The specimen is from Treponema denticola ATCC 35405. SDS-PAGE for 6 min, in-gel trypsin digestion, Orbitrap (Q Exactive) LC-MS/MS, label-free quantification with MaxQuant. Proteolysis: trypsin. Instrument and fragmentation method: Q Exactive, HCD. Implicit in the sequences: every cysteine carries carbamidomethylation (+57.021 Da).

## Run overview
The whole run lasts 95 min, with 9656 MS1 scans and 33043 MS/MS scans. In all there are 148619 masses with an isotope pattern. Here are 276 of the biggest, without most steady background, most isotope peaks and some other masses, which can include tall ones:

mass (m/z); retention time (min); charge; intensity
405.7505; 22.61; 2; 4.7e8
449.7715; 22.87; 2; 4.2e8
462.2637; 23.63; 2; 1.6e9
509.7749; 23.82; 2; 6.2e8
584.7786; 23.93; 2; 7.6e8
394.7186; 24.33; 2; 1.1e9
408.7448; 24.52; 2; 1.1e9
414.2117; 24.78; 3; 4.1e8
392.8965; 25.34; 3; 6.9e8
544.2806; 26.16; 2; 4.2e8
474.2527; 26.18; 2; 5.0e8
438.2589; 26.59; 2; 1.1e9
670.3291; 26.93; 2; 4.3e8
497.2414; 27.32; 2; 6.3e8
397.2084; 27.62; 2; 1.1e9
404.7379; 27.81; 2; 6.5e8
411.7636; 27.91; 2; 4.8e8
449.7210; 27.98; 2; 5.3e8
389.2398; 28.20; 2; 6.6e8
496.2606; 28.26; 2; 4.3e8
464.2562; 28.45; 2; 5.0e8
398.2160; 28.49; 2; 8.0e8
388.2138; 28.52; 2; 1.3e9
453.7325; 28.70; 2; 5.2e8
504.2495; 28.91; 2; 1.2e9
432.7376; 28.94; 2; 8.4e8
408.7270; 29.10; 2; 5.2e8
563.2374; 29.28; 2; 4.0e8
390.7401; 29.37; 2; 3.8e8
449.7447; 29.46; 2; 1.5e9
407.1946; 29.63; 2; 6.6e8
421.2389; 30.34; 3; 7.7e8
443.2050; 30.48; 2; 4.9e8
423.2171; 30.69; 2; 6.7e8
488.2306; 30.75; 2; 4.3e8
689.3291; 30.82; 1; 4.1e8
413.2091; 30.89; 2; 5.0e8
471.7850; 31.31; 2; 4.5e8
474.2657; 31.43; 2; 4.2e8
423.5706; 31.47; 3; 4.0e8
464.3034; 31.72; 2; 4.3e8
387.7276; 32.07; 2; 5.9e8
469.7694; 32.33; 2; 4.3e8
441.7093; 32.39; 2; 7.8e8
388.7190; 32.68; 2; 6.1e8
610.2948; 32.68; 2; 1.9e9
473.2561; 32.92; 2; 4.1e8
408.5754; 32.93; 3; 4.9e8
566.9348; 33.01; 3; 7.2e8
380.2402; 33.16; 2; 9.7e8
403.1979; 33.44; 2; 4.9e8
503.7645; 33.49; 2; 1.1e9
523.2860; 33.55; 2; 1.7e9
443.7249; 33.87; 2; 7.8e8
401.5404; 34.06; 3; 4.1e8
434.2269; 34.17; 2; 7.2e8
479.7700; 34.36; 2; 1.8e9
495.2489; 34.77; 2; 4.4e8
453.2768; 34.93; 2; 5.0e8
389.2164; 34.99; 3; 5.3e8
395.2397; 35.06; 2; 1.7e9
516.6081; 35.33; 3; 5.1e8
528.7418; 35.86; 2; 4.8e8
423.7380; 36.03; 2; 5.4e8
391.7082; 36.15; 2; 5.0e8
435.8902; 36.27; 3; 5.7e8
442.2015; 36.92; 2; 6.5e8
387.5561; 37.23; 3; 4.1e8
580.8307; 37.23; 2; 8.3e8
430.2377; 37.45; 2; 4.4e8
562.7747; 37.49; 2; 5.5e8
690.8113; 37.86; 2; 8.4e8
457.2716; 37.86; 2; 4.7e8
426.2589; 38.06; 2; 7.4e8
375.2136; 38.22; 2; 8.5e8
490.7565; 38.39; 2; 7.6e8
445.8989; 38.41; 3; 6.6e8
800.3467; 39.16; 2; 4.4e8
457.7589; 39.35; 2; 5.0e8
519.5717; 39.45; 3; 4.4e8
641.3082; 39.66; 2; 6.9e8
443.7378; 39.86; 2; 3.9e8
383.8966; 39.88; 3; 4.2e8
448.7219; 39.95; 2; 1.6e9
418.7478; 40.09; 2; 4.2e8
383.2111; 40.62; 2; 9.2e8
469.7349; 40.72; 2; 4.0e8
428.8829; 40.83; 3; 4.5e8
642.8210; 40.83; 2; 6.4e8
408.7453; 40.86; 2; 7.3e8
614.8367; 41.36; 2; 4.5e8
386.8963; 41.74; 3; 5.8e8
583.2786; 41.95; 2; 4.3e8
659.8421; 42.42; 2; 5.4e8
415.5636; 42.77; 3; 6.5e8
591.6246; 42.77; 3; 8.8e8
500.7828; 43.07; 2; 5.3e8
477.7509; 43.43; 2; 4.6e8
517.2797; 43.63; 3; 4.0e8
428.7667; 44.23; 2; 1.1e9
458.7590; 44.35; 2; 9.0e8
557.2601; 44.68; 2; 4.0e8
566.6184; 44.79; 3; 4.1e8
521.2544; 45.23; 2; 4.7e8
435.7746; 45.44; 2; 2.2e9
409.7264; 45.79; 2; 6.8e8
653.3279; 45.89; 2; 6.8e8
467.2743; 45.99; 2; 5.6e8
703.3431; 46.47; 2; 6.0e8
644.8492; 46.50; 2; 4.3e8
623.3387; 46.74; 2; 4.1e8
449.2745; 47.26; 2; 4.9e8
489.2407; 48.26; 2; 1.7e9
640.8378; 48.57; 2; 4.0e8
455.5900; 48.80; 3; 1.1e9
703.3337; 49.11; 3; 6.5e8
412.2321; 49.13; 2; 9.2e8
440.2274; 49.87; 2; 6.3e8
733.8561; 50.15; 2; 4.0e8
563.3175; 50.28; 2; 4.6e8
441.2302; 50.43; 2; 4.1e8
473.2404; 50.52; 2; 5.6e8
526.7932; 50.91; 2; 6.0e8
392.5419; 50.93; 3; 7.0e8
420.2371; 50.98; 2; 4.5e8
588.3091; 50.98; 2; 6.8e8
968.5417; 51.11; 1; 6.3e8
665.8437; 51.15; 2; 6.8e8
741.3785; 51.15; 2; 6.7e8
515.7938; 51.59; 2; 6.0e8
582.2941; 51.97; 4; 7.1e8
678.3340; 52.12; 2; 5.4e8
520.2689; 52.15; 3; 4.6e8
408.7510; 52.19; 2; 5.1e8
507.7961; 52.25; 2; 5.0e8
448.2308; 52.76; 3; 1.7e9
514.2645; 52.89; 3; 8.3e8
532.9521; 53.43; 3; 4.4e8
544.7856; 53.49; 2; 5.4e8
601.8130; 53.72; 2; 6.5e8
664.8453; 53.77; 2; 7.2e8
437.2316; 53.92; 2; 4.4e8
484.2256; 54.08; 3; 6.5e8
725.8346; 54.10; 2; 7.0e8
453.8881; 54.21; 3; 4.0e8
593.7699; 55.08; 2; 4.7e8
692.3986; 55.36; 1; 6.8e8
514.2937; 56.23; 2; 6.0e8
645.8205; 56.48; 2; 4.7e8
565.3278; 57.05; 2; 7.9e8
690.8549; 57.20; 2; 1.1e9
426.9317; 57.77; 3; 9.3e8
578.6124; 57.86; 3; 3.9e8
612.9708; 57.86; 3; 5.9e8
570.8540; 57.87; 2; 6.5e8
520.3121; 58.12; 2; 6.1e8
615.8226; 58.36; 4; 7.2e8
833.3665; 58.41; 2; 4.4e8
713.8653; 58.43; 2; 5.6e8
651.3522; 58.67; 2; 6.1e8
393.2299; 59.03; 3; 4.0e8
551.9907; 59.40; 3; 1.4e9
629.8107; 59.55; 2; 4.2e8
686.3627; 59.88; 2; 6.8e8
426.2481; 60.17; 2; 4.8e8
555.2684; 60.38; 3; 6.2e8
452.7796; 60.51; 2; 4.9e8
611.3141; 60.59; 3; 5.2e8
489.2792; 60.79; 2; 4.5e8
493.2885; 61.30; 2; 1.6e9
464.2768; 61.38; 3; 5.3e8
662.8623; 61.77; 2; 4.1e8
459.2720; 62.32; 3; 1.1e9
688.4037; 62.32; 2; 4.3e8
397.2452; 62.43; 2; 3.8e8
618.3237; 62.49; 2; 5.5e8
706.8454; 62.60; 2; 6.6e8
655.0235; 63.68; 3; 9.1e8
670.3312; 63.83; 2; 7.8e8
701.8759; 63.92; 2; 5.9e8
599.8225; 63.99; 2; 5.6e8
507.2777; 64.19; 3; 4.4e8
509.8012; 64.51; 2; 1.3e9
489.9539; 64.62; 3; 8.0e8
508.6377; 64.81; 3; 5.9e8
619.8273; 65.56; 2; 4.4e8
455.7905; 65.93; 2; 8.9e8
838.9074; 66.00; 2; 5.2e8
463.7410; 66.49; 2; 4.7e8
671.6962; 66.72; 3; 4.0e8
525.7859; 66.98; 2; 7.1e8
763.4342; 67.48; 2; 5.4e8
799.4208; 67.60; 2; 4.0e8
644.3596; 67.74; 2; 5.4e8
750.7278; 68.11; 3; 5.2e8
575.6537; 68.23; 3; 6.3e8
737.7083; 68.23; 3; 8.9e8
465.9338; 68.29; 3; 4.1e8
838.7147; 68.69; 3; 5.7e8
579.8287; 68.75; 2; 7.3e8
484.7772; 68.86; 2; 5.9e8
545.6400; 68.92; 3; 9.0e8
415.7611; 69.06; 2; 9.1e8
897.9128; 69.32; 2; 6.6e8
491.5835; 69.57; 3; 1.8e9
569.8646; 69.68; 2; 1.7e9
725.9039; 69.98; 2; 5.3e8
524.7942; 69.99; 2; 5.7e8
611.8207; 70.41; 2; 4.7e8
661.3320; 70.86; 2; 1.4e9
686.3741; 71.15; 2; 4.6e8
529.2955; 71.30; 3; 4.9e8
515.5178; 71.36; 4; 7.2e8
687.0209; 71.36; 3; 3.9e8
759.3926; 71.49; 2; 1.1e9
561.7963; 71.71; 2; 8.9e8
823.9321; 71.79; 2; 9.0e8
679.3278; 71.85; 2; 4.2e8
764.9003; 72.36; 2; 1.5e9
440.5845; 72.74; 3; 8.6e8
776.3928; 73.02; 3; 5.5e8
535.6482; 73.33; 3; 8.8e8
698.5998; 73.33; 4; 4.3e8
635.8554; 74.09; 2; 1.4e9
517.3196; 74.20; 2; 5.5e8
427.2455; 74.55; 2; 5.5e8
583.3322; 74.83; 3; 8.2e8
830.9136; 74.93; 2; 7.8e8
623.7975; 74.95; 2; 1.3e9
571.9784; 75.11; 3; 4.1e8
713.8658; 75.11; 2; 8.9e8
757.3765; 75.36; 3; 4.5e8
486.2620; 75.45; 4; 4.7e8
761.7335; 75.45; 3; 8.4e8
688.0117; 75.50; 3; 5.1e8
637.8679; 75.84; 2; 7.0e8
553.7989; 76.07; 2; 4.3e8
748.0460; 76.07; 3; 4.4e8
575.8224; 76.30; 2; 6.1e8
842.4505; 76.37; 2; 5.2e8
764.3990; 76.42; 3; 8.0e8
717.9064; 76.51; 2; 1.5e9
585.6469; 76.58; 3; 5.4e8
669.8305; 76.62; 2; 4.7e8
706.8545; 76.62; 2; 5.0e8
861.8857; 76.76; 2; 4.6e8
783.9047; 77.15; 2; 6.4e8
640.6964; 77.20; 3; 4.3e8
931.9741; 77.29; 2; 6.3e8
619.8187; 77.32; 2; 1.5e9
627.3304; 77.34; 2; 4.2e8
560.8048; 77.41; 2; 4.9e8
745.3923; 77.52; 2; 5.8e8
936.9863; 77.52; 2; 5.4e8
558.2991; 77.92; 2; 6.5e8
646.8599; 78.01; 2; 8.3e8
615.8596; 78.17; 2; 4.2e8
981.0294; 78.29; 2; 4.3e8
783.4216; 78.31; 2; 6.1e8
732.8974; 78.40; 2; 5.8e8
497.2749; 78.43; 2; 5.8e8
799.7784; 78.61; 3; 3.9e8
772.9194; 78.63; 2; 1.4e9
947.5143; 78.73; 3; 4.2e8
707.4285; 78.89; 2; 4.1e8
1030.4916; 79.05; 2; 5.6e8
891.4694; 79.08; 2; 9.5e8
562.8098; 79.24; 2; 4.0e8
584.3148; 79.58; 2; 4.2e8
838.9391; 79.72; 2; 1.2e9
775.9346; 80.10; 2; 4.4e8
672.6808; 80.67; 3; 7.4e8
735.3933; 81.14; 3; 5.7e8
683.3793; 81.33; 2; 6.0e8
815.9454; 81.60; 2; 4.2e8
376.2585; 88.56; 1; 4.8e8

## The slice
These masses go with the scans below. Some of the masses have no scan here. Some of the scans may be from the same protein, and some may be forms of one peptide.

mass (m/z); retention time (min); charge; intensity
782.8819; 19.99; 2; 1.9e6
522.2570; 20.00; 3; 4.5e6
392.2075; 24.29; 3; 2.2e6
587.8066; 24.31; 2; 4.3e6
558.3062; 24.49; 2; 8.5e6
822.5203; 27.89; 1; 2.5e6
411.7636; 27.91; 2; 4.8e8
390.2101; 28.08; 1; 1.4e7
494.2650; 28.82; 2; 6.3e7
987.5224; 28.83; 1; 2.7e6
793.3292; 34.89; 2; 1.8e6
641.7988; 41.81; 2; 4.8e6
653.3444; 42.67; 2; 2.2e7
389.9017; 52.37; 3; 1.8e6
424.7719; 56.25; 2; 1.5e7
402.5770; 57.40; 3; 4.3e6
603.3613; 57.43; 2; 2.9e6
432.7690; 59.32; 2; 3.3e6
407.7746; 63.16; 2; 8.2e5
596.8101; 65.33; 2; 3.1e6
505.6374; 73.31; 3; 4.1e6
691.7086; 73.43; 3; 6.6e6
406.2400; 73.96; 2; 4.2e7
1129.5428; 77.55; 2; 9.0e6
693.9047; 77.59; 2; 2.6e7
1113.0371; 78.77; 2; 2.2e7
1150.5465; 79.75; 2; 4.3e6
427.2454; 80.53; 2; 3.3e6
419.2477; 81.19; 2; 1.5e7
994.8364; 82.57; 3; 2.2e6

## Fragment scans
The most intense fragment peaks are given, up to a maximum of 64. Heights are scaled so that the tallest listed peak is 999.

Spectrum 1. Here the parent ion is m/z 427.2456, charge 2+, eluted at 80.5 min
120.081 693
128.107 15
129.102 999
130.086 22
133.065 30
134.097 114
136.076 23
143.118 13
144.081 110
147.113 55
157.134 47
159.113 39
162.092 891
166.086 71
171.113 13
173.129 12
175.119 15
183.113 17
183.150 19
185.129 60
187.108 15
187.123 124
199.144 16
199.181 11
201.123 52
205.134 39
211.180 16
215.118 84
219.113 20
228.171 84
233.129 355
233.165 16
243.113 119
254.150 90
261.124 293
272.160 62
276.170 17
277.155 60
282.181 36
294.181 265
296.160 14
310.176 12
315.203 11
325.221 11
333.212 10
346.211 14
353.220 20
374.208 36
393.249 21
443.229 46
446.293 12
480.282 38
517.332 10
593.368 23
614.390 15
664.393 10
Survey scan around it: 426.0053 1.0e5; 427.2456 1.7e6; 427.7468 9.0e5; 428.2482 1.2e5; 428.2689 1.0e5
Peak annotations:
mz,ion
120.081,imm. F
157.134,internal AL-CO
159.113,internal SV-CO
162.092,a1
166.086,y1
173.129,internal LS-CO
183.113,internal LS-H2O
185.129,internal AL
187.108,internal SV
201.123,internal LS
228.171,internal VK
233.129,a2
243.113,b2-H2O
254.150,internal ALS-H2O
261.124,b2
272.160,internal ALS
276.170,y2-H2O
277.155,y2-NH3
294.181,y2
315.203,internal SVK
346.211,a3
374.208,b3
393.249,y3
443.229,b4-H2O
480.282,y4
593.368,y5
Proposed sequence: [+42.0106]-FALSVKF
Confidence in the match: 90%
Protein: Outer membrane protein beta-barrel domain-containing protein (TDE_2508, Q73JV3)

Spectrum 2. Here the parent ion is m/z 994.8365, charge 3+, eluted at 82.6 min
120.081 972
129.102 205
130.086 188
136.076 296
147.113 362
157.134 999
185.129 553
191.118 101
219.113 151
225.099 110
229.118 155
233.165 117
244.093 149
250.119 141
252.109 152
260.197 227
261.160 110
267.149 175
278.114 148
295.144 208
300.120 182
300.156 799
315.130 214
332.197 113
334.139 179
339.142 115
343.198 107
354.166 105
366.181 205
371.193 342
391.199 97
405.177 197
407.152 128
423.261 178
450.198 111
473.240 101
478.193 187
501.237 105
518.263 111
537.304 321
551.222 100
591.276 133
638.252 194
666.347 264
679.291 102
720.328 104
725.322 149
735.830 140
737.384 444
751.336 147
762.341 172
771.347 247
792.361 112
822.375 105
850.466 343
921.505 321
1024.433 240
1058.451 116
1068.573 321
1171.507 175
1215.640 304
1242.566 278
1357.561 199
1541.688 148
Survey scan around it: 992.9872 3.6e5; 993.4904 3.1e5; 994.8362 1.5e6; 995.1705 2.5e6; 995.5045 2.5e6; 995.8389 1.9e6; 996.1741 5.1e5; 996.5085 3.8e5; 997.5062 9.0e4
Peak annotations:
mz,ion
120.081,imm. F
129.102,y1-H2O
130.086,y1-NH3
136.076,imm. Y
147.113,y1
157.134,a2
185.129,b2
191.118,internal AF-CO
219.113,internal AF
225.099,internal SH
229.118,internal ID
233.165,internal LF-CO
244.093,internal EN
250.119,internal NY-CO
252.109,internal HN
260.197,y2
261.160,internal LF
267.149,internal FF-CO
278.114,internal NY
295.144,internal FF
300.120,internal PSD
300.156,b3
315.130,internal AEN
332.197,internal FAL
334.139,internal DAF
339.142,internal SHN
343.198,a4
366.181,internal FFA
371.193,b4
391.199,internal NYI
423.261,y3
478.193,internal AENY
518.263,b5
537.304,y4
666.347,y5
737.384,y6
762.341,b15-H2O++
771.347,b15++
850.466,y7
921.505,y8
1068.573,y9
1215.640,y10
1242.566,b12
1541.688,b15
Proposed sequence: AIDAFSDALSHNPSDLLFFALAENYIK
Confidence in the match: 99%
Protein: TPR domain protein (TDE_1348, Q73N08)

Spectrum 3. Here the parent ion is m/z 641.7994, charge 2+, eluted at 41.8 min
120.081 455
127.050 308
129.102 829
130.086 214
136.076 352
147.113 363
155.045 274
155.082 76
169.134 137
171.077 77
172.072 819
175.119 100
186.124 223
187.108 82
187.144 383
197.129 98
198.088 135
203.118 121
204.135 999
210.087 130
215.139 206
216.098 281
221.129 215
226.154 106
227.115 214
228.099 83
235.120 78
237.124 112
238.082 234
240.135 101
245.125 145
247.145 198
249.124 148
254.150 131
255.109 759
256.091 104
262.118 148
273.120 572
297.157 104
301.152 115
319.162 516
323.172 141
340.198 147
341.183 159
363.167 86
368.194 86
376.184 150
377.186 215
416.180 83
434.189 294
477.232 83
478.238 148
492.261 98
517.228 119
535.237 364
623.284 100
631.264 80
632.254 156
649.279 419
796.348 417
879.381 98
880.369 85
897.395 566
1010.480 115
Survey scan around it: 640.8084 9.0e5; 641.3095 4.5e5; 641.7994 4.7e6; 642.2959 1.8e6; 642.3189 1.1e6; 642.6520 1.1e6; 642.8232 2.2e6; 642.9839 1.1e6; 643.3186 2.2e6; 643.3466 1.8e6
Peak annotations:
mz,ion
120.081,imm. F
129.102,y1-H2O
130.086,y1-NH3
147.113,y1
155.045,b2-NH3
172.072,b2
186.124,y2-H2O
187.108,y2-NH3
187.144,internal TL-CO
197.129,internal TL-H2O
198.088,internal NT-H2O
204.135,y2
215.139,internal TL
216.098,internal NT
221.129,internal TF-CO
245.125,a3
249.124,internal TF
255.109,b3-H2O
256.091,b3-NH3
262.118,internal FN
273.120,b3
301.152,y3-H2O
319.162,y3
363.167,internal TFN
368.194,b4-H2O
416.180,y4-H2O
434.189,y4
517.228,y5-H2O
535.237,y5
631.264,y6-H2O
632.254,y6-NH3
649.279,y6
796.348,y7
879.381,y8-H2O
880.369,y8-NH3
897.395,y8
1010.480,y9
Proposed sequence: GNTLTFNTN[+0.9840]DGK
Confidence in the match: 99%
Protein: Outer membrane protein beta-barrel domain-containing protein (TDE_2508, Q73JV3)

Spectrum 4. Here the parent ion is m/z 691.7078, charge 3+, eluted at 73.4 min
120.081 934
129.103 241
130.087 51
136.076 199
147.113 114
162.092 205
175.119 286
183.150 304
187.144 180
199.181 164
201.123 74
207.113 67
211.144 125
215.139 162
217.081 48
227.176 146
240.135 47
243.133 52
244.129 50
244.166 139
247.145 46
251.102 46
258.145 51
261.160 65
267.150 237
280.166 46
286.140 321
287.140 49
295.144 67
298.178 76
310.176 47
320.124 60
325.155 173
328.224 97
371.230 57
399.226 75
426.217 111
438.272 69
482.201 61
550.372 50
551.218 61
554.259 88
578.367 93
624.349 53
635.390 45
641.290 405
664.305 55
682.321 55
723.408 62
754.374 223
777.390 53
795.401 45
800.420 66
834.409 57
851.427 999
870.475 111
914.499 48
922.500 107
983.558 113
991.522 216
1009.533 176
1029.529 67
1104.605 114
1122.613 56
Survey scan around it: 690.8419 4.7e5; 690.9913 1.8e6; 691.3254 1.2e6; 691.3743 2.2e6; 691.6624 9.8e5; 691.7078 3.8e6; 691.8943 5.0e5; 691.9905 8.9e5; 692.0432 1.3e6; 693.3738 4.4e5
Peak annotations: no assignments
Proposed sequence: no reliable match

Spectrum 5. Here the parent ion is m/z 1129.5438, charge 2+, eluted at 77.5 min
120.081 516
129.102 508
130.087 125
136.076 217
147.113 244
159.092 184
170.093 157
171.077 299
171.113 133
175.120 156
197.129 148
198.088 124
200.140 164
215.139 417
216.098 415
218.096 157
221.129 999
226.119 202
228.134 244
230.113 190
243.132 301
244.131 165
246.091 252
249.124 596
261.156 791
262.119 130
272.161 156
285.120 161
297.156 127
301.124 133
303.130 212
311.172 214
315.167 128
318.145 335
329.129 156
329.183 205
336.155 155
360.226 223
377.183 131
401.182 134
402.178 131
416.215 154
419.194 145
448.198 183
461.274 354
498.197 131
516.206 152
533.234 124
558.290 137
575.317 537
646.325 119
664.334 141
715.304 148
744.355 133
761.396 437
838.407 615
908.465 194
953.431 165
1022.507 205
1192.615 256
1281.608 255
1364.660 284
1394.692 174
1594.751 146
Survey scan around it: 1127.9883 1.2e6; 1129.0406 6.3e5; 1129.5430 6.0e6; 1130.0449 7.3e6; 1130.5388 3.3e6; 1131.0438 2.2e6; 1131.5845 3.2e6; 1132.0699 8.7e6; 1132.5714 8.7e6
Peak annotations:
mz,ion
120.081,imm. F
129.102,y1-H2O
130.087,y1-NH3
147.113,y1
159.092,imm. W
171.113,internal GI
197.129,internal LT-H2O
198.088,internal TN-H2O
200.140,internal NL-CO
215.139,internal LT
216.098,internal TN
221.129,a2
228.134,internal NL
244.131,y2-NH3
249.124,b2
261.156,y2
262.119,internal NF
285.120,internal STN-H2O
297.156,internal NTV-H2O
303.130,internal STN
311.172,internal TNL-H2O
315.167,internal NTV
318.145,b3-H2O
329.183,internal TNL
336.155,b3
360.226,y3
402.178,internal WNT
416.215,internal STNL
419.194,b4-H2O
448.198,internal NFW
461.274,y4
533.234,b5-H2O
558.290,y5-NH3
575.317,y5
646.325,b6-H2O
664.334,b6
761.396,y6
908.465,y7
1022.507,y8
1192.615,y10
1364.660,y12
1594.751,y14
Proposed sequence: TFSTNLTEGDGINFWNTVNK
Confidence in the match: 99%
Protein: Outer membrane protein beta-barrel domain-containing protein (TDE_2508, Q73JV3)

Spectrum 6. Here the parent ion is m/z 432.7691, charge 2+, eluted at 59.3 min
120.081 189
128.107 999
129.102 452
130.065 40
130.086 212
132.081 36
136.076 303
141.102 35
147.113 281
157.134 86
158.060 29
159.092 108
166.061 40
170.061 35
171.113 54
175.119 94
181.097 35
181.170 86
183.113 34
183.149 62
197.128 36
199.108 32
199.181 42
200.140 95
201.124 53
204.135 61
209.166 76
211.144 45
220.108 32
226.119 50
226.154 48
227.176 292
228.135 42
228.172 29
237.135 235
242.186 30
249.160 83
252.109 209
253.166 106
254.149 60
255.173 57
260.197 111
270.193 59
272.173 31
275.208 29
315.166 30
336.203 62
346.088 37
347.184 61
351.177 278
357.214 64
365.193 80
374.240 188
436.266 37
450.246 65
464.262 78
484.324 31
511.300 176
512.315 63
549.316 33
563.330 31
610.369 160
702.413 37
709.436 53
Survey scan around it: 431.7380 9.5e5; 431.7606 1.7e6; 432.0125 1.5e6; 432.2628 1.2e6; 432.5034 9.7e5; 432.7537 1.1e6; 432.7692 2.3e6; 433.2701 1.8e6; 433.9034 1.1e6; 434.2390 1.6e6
Peak annotations:
mz,ion
128.107,a1
129.102,y1-H2O
130.086,y1-NH3
147.113,y1
227.176,a2
242.186,y2-H2O
255.173,b2
260.197,y2
336.203,internal VVH
351.177,internal VHN
357.214,y3-NH3
365.193,internal HNI
374.240,y3
450.246,internal VVHN
464.262,internal VHNI
511.300,y4
610.369,y5
709.436,y6
Proposed sequence: [+42.0106]-LVVHNIK
Confidence in the match: 90%
Protein: Outer membrane protein beta-barrel domain-containing protein (TDE_2508, Q73JV3)

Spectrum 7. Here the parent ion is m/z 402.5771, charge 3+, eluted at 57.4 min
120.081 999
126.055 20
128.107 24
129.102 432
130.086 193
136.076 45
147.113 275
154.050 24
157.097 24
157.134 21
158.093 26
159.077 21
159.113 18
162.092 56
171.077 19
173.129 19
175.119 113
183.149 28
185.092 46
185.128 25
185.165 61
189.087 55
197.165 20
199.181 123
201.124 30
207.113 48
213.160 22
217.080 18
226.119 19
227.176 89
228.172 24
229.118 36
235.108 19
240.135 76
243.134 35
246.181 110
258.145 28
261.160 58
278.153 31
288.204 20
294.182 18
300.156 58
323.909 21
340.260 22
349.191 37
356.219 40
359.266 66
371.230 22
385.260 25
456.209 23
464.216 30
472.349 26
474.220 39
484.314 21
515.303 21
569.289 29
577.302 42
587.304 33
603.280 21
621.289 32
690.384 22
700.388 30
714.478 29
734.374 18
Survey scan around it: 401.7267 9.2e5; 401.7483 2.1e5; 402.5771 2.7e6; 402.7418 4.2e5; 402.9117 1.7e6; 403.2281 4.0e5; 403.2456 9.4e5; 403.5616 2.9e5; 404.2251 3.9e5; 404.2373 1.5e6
Peak annotations:
mz,ion
120.081,imm. F
129.102,y1-H2O
130.086,y1-NH3
147.113,y1
185.165,internal LV-CO
199.181,internal LI-CO
207.113,a2
213.160,internal LV
227.176,internal LI
228.172,y2-H2O
235.108,b2
240.135,internal EK-H2O
243.134,internal EL
246.181,y2
258.145,internal EK
340.260,internal LIL
356.219,internal ELI
359.266,y3
371.230,internal KEL
472.349,y4
474.220,internal SEKE
484.314,internal KELI
603.280,b5-H2O
621.289,b5
714.478,y6
734.374,b6
Proposed sequence: FSEKELILVK
Confidence in the match: 99%
Protein: Bacterial extracellular solute-binding proteins, family 5 (TDE_2049, Q73L17)

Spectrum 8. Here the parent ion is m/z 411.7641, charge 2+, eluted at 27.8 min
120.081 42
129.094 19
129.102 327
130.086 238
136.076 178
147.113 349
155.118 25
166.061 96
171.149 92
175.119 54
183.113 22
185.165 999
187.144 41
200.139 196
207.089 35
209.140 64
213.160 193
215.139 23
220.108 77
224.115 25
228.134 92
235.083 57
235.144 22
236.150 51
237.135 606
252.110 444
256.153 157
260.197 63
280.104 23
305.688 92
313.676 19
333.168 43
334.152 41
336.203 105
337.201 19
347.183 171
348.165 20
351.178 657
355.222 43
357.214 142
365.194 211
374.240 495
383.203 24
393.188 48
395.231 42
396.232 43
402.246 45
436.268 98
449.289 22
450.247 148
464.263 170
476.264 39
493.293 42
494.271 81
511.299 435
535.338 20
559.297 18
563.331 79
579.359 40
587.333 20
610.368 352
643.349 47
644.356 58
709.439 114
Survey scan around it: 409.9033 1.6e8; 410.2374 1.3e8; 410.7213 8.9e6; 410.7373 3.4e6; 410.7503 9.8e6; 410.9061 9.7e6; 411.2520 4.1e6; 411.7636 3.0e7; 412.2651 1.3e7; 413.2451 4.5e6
Relative to scan 6, the neutral mass is about 42.01 Da lighter. Shared peaks include scan 6's y1, y2, y3, y4, y5 and y6. Moved by the same mass: that scan's b2 to 213.160.
Peak annotations:
mz,ion
129.102,y1-H2O
130.086,y1-NH3
147.113,y1
185.165,a2
200.139,internal NI-CO
209.140,internal VH-CO
213.160,b2
224.115,internal HN-CO
228.134,internal NI
237.135,internal VH
252.110,internal HN
256.153,y4++
260.197,y2
305.688,y5++
336.203,internal VVH
351.178,internal VHN
355.222,y6++
357.214,y3-NH3
365.194,internal HNI
374.240,y3
449.289,b4
450.247,internal VVHN
464.263,internal VHNI
493.293,y4-H2O
494.271,y4-NH3
511.299,y4
535.338,a5
563.331,b5
610.368,y5
709.439,y6
Proposed sequence: LVVHNIK
Confidence in the match: 99%
Protein: Outer membrane protein beta-barrel domain-containing protein (TDE_2508, Q73JV3)

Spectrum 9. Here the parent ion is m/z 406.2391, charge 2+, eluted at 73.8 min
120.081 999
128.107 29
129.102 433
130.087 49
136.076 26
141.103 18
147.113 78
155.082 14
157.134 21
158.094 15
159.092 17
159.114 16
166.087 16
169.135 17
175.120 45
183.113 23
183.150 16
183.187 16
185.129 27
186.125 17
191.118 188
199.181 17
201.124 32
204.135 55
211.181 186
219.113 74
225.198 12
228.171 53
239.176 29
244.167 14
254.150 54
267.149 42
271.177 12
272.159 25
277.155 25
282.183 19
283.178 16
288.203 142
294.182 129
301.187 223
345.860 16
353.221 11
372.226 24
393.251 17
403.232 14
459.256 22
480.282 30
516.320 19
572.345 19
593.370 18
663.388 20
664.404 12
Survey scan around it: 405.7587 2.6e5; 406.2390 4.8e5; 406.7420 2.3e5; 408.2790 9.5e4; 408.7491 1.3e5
Compared with scan 1, the neutral mass is about 42.01 Da lighter. Recurring here: that scan's y1, y2, y3, y4 and y5. Shifted by that mass: that scan's b2 to 219.113.
Peak annotations:
mz,ion
120.081,imm. F
157.134,internal AL-CO
166.087,y1
183.113,internal LS-H2O
185.129,internal AL
191.118,a2
201.124,internal LS
219.113,b2
228.171,internal VK
254.150,internal ALS-H2O
272.159,internal ALS
277.155,y2-NH3
294.182,y2
393.251,y3
480.282,y4
593.370,y5
664.404,y6
Proposed sequence: FALSVKF
Confidence in the match: 99%
Protein: Outer membrane protein beta-barrel domain-containing protein (TDE_2508, Q73JV3)

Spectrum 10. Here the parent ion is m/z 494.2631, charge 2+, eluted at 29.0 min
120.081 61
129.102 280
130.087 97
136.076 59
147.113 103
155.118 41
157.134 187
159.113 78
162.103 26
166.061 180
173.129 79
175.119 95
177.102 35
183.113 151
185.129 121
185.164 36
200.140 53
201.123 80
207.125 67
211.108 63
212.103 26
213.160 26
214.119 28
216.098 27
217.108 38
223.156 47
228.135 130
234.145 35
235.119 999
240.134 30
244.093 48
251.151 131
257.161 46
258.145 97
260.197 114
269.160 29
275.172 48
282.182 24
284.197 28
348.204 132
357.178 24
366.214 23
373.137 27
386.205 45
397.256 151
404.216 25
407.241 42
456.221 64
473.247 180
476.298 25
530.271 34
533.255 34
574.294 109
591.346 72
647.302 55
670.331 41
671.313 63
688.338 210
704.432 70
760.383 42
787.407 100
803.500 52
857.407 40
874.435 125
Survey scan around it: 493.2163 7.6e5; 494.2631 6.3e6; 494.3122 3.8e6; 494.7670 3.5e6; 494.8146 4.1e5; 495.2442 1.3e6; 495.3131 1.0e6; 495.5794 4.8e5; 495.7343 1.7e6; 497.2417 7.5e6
Peak annotations:
mz,ion
129.102,y1-H2O
130.087,y1-NH3
147.113,y1
200.140,a2
211.108,b2-NH3
228.135,b2
257.161,y2-H2O
258.145,y2-NH3
275.172,y2
386.205,y3-H2O
404.216,y3
533.255,y4
647.302,y5
760.383,y6
857.407,y7-NH3
874.435,y7
Proposed sequence: LNLNEEQK
Confidence in the match: 90%
Protein: Bacterial extracellular solute-binding proteins, family 5 (TDE_2049, Q73L17)
Looks chimeric with: AIVLGTGTKK [z=2] - b2 185.129, b3 284.197, y6 591.346, y7 704.432, y8 803.500

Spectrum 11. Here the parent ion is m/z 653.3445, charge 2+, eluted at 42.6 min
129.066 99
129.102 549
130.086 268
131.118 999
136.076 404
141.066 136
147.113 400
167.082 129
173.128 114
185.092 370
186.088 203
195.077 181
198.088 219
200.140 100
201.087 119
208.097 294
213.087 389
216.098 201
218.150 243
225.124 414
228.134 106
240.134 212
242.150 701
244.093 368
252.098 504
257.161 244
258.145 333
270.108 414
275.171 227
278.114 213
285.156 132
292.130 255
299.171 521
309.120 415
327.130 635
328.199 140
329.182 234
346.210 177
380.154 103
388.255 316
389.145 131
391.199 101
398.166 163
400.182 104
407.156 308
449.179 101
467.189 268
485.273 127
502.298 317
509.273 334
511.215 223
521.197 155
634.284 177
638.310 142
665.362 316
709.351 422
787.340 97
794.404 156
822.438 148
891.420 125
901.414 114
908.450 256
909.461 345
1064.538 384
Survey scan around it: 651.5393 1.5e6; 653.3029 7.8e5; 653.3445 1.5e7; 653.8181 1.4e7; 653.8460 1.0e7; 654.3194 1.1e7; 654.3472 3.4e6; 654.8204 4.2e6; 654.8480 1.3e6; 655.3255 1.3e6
Peak annotations:
mz,ion
129.102,y1-H2O
130.086,y1-NH3
136.076,imm. Y
147.113,y1
225.124,b2-NH3
242.150,b2
257.161,y2-H2O
258.145,y2-NH3
275.171,y2
285.156,internal QGV
299.171,b3
388.255,y3
389.145,internal NEY-H2O
391.199,internal YNL
400.182,internal GVNE
407.156,internal NEY
485.273,y4-NH3
502.298,y4
521.197,internal NEYN
665.362,y5
794.404,y6
891.420,y7-NH3
908.450,y7
1064.538,y9
Proposed sequence: IQGVNEYNLQK
Confidence in the match: 99%
Protein: Bacterial extracellular solute-binding proteins, family 5 (TDE_2049, Q73L17)

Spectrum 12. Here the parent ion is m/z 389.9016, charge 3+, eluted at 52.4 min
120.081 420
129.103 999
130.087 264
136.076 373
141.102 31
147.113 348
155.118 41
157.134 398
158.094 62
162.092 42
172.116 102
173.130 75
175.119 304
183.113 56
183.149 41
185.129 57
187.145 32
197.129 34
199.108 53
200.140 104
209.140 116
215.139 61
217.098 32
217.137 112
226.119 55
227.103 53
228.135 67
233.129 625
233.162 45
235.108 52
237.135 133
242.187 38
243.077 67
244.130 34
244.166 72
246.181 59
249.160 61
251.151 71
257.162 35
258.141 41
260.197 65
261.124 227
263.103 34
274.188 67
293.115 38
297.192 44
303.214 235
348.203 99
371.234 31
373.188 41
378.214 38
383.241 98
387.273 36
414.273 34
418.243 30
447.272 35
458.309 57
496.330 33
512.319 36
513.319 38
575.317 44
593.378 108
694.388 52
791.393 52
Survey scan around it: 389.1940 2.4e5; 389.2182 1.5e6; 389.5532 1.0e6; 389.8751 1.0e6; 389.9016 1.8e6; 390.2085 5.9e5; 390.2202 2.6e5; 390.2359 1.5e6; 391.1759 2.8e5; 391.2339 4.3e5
Peak annotations:
mz,ion
120.081,imm. F
129.103,y1-H2O
130.087,y1-NH3
147.113,y1
157.134,a2
185.129,b2
246.181,y2
297.192,y5++
348.203,internal PLH
383.241,y3
447.272,internal PLHV
496.330,y4
575.317,b5
593.378,y5
Proposed sequence: ALKFDPLHVK
Confidence in the match: 99%
Protein: TPR domain protein (TDE_1348, Q73N08)

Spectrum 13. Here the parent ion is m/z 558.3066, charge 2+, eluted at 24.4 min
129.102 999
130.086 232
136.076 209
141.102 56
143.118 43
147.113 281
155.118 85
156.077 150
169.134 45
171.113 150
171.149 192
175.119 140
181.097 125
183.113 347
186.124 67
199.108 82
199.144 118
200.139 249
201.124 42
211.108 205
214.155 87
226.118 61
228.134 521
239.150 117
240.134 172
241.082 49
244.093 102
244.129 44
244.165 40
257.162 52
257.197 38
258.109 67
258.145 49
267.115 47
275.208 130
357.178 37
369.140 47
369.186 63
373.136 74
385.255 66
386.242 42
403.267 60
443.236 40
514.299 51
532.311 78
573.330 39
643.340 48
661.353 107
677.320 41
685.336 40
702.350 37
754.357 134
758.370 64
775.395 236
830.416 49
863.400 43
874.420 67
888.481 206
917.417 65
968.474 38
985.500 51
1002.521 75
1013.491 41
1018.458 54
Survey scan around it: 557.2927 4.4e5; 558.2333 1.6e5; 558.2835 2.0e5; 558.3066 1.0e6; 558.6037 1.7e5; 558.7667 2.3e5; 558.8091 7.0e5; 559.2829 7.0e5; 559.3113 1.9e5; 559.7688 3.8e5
Against scan 10, the neutral mass is about 128.09 Da heavier. Recurring here: that scan's b2 and y1. Shifted by that mass: scan 10's y2 to 403.267 (y3 here), y3 to 532.311 (y4 here), y4 to 661.353 (y5 here), y5 to 775.395 (y6 here), y6 to 888.481 (y7 here).
Peak annotations:
mz,ion
129.102,y1-H2O
130.086,y1-NH3
147.113,y1
200.139,a2
211.108,b2-NH3
228.134,b2
257.197,y2-H2O
258.145,y4-NH3++
275.208,y2
357.178,internal LNE
373.136,internal NEE
385.255,y3-H2O
386.242,y3-NH3
403.267,y3
514.299,y4-H2O
532.311,y4
643.340,y5-H2O
661.353,y5
758.370,y6-NH3
775.395,y6
888.481,y7
985.500,y8-NH3
1002.521,y8
Proposed sequence: LNLNEEQKK
Confidence in the match: 99%
Protein: Bacterial extracellular solute-binding proteins, family 5 (TDE_2049, Q73L17)

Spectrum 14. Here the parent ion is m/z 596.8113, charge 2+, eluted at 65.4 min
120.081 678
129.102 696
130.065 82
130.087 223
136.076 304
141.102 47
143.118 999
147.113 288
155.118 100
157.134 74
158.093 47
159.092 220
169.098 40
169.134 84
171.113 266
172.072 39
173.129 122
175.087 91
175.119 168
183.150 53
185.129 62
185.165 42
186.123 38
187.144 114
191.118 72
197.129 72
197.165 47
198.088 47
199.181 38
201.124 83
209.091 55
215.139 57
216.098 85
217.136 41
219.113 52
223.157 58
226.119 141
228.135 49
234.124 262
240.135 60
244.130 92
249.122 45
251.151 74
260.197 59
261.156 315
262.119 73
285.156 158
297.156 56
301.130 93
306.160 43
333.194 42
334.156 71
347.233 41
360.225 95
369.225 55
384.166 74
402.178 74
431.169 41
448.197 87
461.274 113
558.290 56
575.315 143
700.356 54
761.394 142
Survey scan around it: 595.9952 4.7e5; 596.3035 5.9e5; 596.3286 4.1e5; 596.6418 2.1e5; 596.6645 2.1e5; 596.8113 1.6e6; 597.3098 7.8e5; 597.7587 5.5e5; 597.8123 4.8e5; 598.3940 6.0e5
Compared with scan 5, the neutral mass is about 1065.46 Da lighter. Shared peaks include that scan's y1, y2, y3, y4, y5 and y6.
Peak annotations:
mz,ion
120.081,imm. F
129.102,y1-H2O
130.087,y1-NH3
143.118,a2
147.113,y1
159.092,imm. W
171.113,b2
173.129,internal TV-CO
198.088,internal NT-H2O
201.124,internal TV
216.098,internal NT
228.135,internal IN
234.124,internal NF-CO
244.130,y2-NH3
261.156,y2
262.119,internal NF
285.156,b3
301.130,internal WN
306.160,internal FW-CO
334.156,internal FW
360.225,y3
384.166,internal WNT-H2O
402.178,internal WNT
448.197,internal NFW
461.274,y4
558.290,y5-NH3
575.315,y5
761.394,y6
Proposed sequence: GINFWNTVNK
Confidence in the match: 99%
Protein: Outer membrane protein beta-barrel domain-containing protein (TDE_2508, Q73JV3)

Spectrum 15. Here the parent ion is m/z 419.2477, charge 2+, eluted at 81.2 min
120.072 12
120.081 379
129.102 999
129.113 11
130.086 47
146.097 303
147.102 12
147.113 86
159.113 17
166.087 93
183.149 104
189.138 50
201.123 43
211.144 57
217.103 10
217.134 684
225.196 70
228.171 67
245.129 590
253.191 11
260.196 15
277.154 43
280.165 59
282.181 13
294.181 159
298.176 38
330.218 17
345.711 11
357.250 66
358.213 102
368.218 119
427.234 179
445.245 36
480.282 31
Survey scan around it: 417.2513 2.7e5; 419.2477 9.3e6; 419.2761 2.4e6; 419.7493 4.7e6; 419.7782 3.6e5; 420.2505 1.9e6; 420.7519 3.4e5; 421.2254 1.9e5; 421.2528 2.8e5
Relative to scan 9, this peptide measures about 26.02 Da heavier. The peaks in common include scan 9's y1, y2 and y4. Shifted by that mass: scan 9's b2 to 245.129.
Peak annotations:
mz,ion
120.081,imm. F
146.097,a1
147.102,a1 isotope
166.087,y1
201.123,internal LS
217.134,a2
228.171,internal VK
245.129,b2
277.154,y2-NH3
294.181,y2
330.218,a3
358.213,b3
427.234,b4-H2O
445.245,b4
480.282,y4
Proposed sequence: [+26.0157]-FALSVKF
Confidence in the match: 90%
Protein: Outer membrane protein beta-barrel domain-containing protein (TDE_2508, Q73JV3)

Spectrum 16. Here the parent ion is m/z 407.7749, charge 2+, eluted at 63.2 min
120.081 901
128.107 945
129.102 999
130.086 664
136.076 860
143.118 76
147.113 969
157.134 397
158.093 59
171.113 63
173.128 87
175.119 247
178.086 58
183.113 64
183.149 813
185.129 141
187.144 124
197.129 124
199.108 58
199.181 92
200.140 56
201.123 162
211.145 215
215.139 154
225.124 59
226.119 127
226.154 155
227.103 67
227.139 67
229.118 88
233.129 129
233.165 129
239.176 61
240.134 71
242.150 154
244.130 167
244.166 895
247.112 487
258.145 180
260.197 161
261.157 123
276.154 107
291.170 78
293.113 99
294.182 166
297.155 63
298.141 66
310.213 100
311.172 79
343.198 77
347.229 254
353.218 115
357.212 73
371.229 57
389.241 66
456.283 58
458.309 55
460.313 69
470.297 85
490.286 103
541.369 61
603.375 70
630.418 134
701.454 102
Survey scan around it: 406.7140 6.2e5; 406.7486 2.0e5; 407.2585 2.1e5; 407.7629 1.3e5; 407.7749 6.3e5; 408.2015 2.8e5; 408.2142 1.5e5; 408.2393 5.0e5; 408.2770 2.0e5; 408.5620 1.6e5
Peak annotations:
mz,ion
129.102,y1-H2O
130.086,y1-NH3
147.113,y1
157.134,a2
185.129,b2
242.150,b3
260.197,y2
347.229,y3
371.229,internal GLIS
460.313,y4
630.418,y6
701.454,y7
Proposed sequence: LAGLISLK
Confidence in the match: 95%
Protein: Uncharacterized protein (TDE_0964, Q73P35)

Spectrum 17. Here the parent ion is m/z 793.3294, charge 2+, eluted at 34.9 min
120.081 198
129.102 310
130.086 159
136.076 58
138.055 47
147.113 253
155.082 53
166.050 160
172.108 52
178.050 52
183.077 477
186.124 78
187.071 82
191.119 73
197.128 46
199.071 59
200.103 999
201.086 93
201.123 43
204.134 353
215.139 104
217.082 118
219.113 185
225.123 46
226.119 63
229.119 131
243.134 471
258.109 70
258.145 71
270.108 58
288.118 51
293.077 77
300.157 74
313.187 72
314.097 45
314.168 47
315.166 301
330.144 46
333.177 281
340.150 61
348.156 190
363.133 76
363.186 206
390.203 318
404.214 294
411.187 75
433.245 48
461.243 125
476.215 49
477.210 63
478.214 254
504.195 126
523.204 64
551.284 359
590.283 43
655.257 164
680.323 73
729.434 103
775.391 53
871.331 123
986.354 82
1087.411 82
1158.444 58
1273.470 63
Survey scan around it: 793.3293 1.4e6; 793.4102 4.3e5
Peak annotations: no assignments
Proposed sequence: no peptide assigned

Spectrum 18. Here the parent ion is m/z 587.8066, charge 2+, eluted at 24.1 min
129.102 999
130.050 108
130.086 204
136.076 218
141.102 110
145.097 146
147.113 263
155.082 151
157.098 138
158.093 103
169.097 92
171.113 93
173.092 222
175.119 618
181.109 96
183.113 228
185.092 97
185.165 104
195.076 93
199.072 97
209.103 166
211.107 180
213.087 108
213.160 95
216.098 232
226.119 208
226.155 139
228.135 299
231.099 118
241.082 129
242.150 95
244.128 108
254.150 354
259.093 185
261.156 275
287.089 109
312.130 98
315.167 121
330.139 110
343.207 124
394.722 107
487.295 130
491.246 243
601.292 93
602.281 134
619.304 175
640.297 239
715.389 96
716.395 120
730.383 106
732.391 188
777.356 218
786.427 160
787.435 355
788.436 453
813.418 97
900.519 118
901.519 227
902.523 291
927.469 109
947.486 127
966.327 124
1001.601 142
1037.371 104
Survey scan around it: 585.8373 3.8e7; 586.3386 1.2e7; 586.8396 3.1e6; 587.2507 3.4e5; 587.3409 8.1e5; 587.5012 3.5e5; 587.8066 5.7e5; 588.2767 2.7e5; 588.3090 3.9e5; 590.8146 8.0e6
Peak annotations:
mz,ion
129.102,y1-H2O
130.086,y1-NH3
147.113,y1
211.107,b2-NH3
228.135,b2
244.128,y2-NH3
261.156,y2
312.130,internal NSQ-H2O
315.167,b3
330.139,internal NSQ
491.246,y4
601.292,y5-H2O
602.281,y5-NH3
619.304,y5
732.391,y6
947.486,y8
Proposed sequence: INSQIQTENK
Confidence in the match: 99%
Protein: Uncharacterized protein (TDE_0964, Q73P35)

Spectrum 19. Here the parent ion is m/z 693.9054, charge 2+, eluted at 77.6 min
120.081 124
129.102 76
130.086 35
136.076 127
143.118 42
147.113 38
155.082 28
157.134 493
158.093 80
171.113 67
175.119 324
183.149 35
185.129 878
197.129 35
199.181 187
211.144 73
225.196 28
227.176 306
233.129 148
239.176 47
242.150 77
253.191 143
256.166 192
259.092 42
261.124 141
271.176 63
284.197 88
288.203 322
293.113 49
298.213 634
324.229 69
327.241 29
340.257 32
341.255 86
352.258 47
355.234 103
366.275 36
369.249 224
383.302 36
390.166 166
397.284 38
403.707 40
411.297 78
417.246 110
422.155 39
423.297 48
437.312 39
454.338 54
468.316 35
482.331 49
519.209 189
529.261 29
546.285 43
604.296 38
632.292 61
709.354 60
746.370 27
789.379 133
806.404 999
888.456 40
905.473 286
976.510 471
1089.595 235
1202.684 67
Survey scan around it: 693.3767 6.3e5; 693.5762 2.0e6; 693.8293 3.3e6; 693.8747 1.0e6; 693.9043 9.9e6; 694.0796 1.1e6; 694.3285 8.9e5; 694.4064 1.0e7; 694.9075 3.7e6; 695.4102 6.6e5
Peak annotations:
mz,ion
136.076,imm. Y
143.118,internal AV-CO
157.134,a2
158.093,y1-NH3
171.113,internal AV
175.119,y1
185.129,b2
197.129,internal VP
199.181,internal LL-CO
227.176,internal LL
233.129,internal PY-CO
259.092,internal EE
261.124,internal PY
271.176,y2-NH3
284.197,internal LAV
288.203,y2
293.113,internal YE
298.213,b3
340.257,internal LLL
383.302,a4
390.166,internal PYE
397.284,internal LLAV
403.707,y6++
411.297,b4
417.246,y3
422.155,internal YEE
454.338,a5
482.331,b5
519.209,internal PYEE
529.261,y4-NH3
546.285,y4
632.292,internal PYEEL
709.354,y5
789.379,y6-NH3
806.404,y6
905.473,y7
976.510,y8
1089.595,y9
1202.684,y10
Proposed sequence: ALLLAVPYEELR
Confidence in the match: 99%
Protein: Bacterial extracellular solute-binding proteins, family 5 (TDE_2049, Q73L17)

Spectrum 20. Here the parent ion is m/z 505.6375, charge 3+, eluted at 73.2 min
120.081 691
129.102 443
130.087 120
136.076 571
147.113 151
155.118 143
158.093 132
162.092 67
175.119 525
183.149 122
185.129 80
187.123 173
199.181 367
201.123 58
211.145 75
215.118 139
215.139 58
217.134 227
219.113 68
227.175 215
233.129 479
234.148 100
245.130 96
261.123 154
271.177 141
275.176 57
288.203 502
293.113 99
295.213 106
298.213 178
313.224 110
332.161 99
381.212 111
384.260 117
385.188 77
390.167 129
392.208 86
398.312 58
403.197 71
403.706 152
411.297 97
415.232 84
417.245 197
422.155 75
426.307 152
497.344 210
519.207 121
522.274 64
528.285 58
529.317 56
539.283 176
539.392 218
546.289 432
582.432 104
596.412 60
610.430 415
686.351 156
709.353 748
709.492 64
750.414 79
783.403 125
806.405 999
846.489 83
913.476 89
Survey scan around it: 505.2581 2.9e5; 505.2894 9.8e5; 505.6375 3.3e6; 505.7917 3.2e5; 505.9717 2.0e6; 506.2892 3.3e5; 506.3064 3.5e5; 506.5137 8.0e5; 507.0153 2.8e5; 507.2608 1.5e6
Against scan 19, the neutral mass is about 128.09 Da heavier. The peaks in common include that scan's y1, y2, y3, y4, y5, y6 and y6++. Shifted by that mass: that scan's b2 to 313.224 (b3 here), b3 to 426.307 (b4 here), b4 to 539.392 (b5 here), b5 to 610.430 (b6 here).
Peak annotations:
mz,ion
136.076,imm. Y
158.093,y1-NH3
175.119,y1
185.129,internal AL
233.129,internal PY-CO
261.123,internal PY
271.177,y2-NH3
288.203,y2
293.113,internal YE
295.213,b3-H2O
298.213,internal ALL
313.224,b3
390.167,internal PYE
398.312,a4
403.706,y6++
411.297,internal ALLL
417.245,y3
422.155,internal YEE
426.307,b4
519.207,internal PYEE
539.392,b5
546.289,y4
582.432,a6
610.430,b6
709.353,y5
709.492,b7
806.405,y6
Proposed sequence: KALLLAVPYEELR
Confidence in the match: 99%
Protein: Bacterial extracellular solute-binding proteins, family 5 (TDE_2049, Q73L17)
Looks chimeric with: ILPFSAFSK [z=2] - y1 147.113, b2 227.175, y3 381.212, y5 539.283, y6 686.351, y7 783.403

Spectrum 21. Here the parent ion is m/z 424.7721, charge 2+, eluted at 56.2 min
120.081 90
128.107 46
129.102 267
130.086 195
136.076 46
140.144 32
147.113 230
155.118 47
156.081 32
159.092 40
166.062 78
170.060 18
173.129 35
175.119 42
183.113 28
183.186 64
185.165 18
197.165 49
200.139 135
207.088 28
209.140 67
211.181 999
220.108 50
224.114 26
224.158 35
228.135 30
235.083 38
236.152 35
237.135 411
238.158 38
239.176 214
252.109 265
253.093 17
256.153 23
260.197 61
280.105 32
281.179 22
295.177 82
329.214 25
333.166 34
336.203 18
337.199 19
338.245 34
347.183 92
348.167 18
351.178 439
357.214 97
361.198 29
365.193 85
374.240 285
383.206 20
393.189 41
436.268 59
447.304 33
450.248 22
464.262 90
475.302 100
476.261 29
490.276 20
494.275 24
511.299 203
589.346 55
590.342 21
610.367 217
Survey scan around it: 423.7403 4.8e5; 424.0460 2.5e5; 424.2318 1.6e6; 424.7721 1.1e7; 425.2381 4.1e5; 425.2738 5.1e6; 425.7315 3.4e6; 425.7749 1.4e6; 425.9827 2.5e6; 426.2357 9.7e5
Relative to scan 8, the neutral mass is about 26.02 Da heavier. The peaks in common include scan 8's y1, y2, y3, y4, y4++ and y5. Shifted by that mass: that scan's b2 to 239.176, b4 to 475.302, b5 to 589.346.
Peak annotations:
mz,ion
129.102,y1-H2O
130.086,y1-NH3
147.113,y1
200.139,internal NI-CO
209.140,internal VH-CO
211.181,a2
224.114,internal HN-CO
228.135,internal NI
237.135,internal VH
238.158,b4++
239.176,b2
252.109,internal HN
256.153,y4++
260.197,y2
295.177,b5++
336.203,internal VVH
338.245,b3
351.178,internal VHN
357.214,y3-NH3
365.193,internal HNI
374.240,y3
450.248,internal VVHN
464.262,internal VHNI
475.302,b4
494.275,y4-NH3
511.299,y4
589.346,b5
610.367,y5
Proposed sequence: [+26.0157]-LVVHNIK
Confidence in the match: 85%
Runners-up: something else (prob. 15%)
Protein: Outer membrane protein beta-barrel domain-containing protein (TDE_2508, Q73JV3)

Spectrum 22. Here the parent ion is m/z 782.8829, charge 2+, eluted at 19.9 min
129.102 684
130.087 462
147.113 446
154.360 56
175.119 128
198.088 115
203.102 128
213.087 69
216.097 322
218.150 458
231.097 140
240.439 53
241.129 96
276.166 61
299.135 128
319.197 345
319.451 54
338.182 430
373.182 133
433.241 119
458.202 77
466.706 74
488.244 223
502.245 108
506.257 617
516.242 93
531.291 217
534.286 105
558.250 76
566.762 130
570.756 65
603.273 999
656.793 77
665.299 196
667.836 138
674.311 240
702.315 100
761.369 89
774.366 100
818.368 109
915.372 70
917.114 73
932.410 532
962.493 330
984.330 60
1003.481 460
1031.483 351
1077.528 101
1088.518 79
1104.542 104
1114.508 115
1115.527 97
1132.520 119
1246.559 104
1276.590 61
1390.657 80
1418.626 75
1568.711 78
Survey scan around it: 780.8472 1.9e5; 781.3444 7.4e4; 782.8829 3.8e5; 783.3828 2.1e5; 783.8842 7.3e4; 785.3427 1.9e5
Peak annotations:
mz,ion
129.102,y1-H2O
130.087,y1-NH3
147.113,y1
198.088,internal TN-H2O
203.102,a2
213.087,b2-H2O
216.097,internal TN
218.150,y2
231.097,b2
319.197,y3
373.182,internal TRD
433.241,y4
458.202,b9-NH3++
466.706,b9++
488.244,b4
516.242,b10++
534.286,y5
558.250,b11-NH3++
566.762,b11++
603.273,b5
665.299,b13-H2O++
667.836,y13++
674.311,b6
774.366,prec-NH3++
818.368,b8
915.372,b9-NH3
932.410,b9
962.493,y10
1003.481,a10
1031.483,b10
1077.528,y11
1114.508,b11-H2O
1132.520,b11
1246.559,b12
1390.657,a14
1418.626,b14
Proposed sequence: TETRDASGNVTNTAK
Confidence in the match: 99%
Protein: Outer membrane protein beta-barrel domain-containing protein (TDE_2508, Q73JV3)

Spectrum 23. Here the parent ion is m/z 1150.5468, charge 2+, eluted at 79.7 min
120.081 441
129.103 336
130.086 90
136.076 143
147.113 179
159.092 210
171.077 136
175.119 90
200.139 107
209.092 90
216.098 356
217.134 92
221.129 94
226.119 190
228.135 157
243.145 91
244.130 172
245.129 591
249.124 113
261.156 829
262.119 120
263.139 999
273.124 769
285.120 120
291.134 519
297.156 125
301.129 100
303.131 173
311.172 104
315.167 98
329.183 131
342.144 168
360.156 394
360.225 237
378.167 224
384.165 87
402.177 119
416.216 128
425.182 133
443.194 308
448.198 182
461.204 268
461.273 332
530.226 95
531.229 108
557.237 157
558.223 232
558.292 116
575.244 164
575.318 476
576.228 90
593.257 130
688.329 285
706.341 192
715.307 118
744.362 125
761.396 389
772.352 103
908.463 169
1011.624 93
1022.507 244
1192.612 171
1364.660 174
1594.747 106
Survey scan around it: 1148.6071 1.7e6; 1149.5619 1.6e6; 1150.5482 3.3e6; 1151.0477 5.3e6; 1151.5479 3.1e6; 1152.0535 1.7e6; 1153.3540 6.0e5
Compared with scan 5, this peptide measures about 42.01 Da heavier. The peaks in common include scan 5's y4, y5, y6, y7, y8, y10, y12 and y14. Moved by the same mass: scan 5's b2 to 291.134, b3 to 378.167, b6 to 706.341.
Peak annotations:
mz,ion
120.081,imm. F
129.103,y1-H2O
130.086,y1-NH3
147.113,y1
159.092,imm. W
200.139,internal NL-CO
216.098,internal TN
228.135,internal NL
243.145,y2-H2O
244.130,y2-NH3
261.156,y2
262.119,internal NF
263.139,a2
273.124,b2-H2O
285.120,internal STN-H2O
291.134,b2
297.156,internal NTV-H2O
301.129,internal WN
303.131,internal STN
311.172,internal TNL-H2O
315.167,internal NTV
329.183,internal TNL
360.156,b3-H2O
360.225,y3
378.167,b3
384.165,internal WNT-H2O
402.177,internal WNT
416.216,internal STNL
448.198,internal NFW
461.204,b4-H2O
461.273,y4
558.292,y5-NH3
575.244,b5-H2O
575.318,y5
576.228,b5-NH3
593.257,b5
688.329,b6-H2O
706.341,b6
744.362,y6-NH3
761.396,y6
908.463,y7
1022.507,y8
1192.612,y10
1364.660,y12
1594.747,y14
Proposed sequence: [+42.0106]-TFSTNLTEGDGINFWNTVNK
Confidence in the match: 90%
Protein: Outer membrane protein beta-barrel domain-containing protein (TDE_2508, Q73JV3)

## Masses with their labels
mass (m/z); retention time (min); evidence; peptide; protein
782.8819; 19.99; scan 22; TETRDASGNVTNTAK; Outer membrane protein beta-barrel domain-containing protein (Q73JV3)
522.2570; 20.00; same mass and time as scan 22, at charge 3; TETRDASGNVTNTAK; Outer membrane protein beta-barrel domain-containing protein (Q73JV3)
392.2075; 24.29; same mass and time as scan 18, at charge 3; INSQIQTENK; Uncharacterized protein (Q73P35)
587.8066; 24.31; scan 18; INSQIQTENK; Uncharacterized protein (Q73P35)
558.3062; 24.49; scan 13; LNLNEEQKK; Bacterial extracellular solute-binding proteins, family 5 (Q73L17)
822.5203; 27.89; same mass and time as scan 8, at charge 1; LVVHNIK; Outer membrane protein beta-barrel domain-containing protein (Q73JV3)
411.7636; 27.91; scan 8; LVVHNIK; Outer membrane protein beta-barrel domain-containing protein (Q73JV3)
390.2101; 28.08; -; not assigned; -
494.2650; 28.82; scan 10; LNLNEEQK; Bacterial extracellular solute-binding proteins, family 5 (Q73L17)
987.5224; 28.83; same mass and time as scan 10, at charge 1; LNLNEEQK; Bacterial extracellular solute-binding proteins, family 5 (Q73L17)
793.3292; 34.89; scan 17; not assigned; -
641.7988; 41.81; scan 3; GNTLTFNTN[+0.9840]DGK; Outer membrane protein beta-barrel domain-containing protein (Q73JV3)
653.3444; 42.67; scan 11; IQGVNEYNLQK; Bacterial extracellular solute-binding proteins, family 5 (Q73L17)
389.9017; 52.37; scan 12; ALKFDPLHVK; TPR domain protein (Q73N08)
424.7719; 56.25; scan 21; [+26.0157]-LVVHNIK; Outer membrane protein beta-barrel domain-containing protein (Q73JV3)
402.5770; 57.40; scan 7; FSEKELILVK; Bacterial extracellular solute-binding proteins, family 5 (Q73L17)
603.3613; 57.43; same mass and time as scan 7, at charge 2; FSEKELILVK; Bacterial extracellular solute-binding proteins, family 5 (Q73L17)
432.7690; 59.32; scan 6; [+42.0106]-LVVHNIK; Outer membrane protein beta-barrel domain-containing protein (Q73JV3)
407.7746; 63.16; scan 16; LAGLISLK; Uncharacterized protein (Q73P35)
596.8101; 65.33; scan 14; GINFWNTVNK; Outer membrane protein beta-barrel domain-containing protein (Q73JV3)
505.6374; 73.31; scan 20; KALLLAVPYEELR; Bacterial extracellular solute-binding proteins, family 5 (Q73L17)
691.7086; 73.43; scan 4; not assigned; -
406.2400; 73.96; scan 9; FALSVKF; Outer membrane protein beta-barrel domain-containing protein (Q73JV3)
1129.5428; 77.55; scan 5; TFSTNLTEGDGINFWNTVNK; Outer membrane protein beta-barrel domain-containing protein (Q73JV3)
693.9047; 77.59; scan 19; ALLLAVPYEELR; Bacterial extracellular solute-binding proteins, family 5 (Q73L17)
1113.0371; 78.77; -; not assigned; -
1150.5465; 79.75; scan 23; [+42.0106]-TFSTNLTEGDGINFWNTVNK; Outer membrane protein beta-barrel domain-containing protein (Q73JV3)
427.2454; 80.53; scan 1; [+42.0106]-FALSVKF; Outer membrane protein beta-barrel domain-containing protein (Q73JV3)
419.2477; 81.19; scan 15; [+26.0157]-FALSVKF; Outer membrane protein beta-barrel domain-containing protein (Q73JV3)
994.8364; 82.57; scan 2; AIDAFSDALSHNPSDLLFFALAENYIK; TPR domain protein (Q73N08)

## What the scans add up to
- Scans 1, 3, 5, 6, 8, 9, 14, 15, 21, 22 and 23: 6 peptides of Outer membrane protein beta-barrel domain-containing protein (TDE_2508, Q73JV3). These scans cover residues 366-392 and 422-455 of its 455 residues.
- Scans 2 and 12: 2 peptides of TPR domain protein (TDE_1348, Q73N08). These scans cover residues 184-210 and 295-304 of its 311 residues.
- Scans 7, 10, 11, 13, 19 and 20: 6 peptides of Bacterial extracellular solute-binding proteins, family 5 (TDE_2049, Q73L17). These scans cover residues 216-225, 305-317, 337-347 and 355-363 of its 530 residues.
- Scans 16 and 18: 2 peptides of Uncharacterized protein (TDE_0964, Q73P35). These scans cover residues 632-639 and 889-898 of its 1139 residues.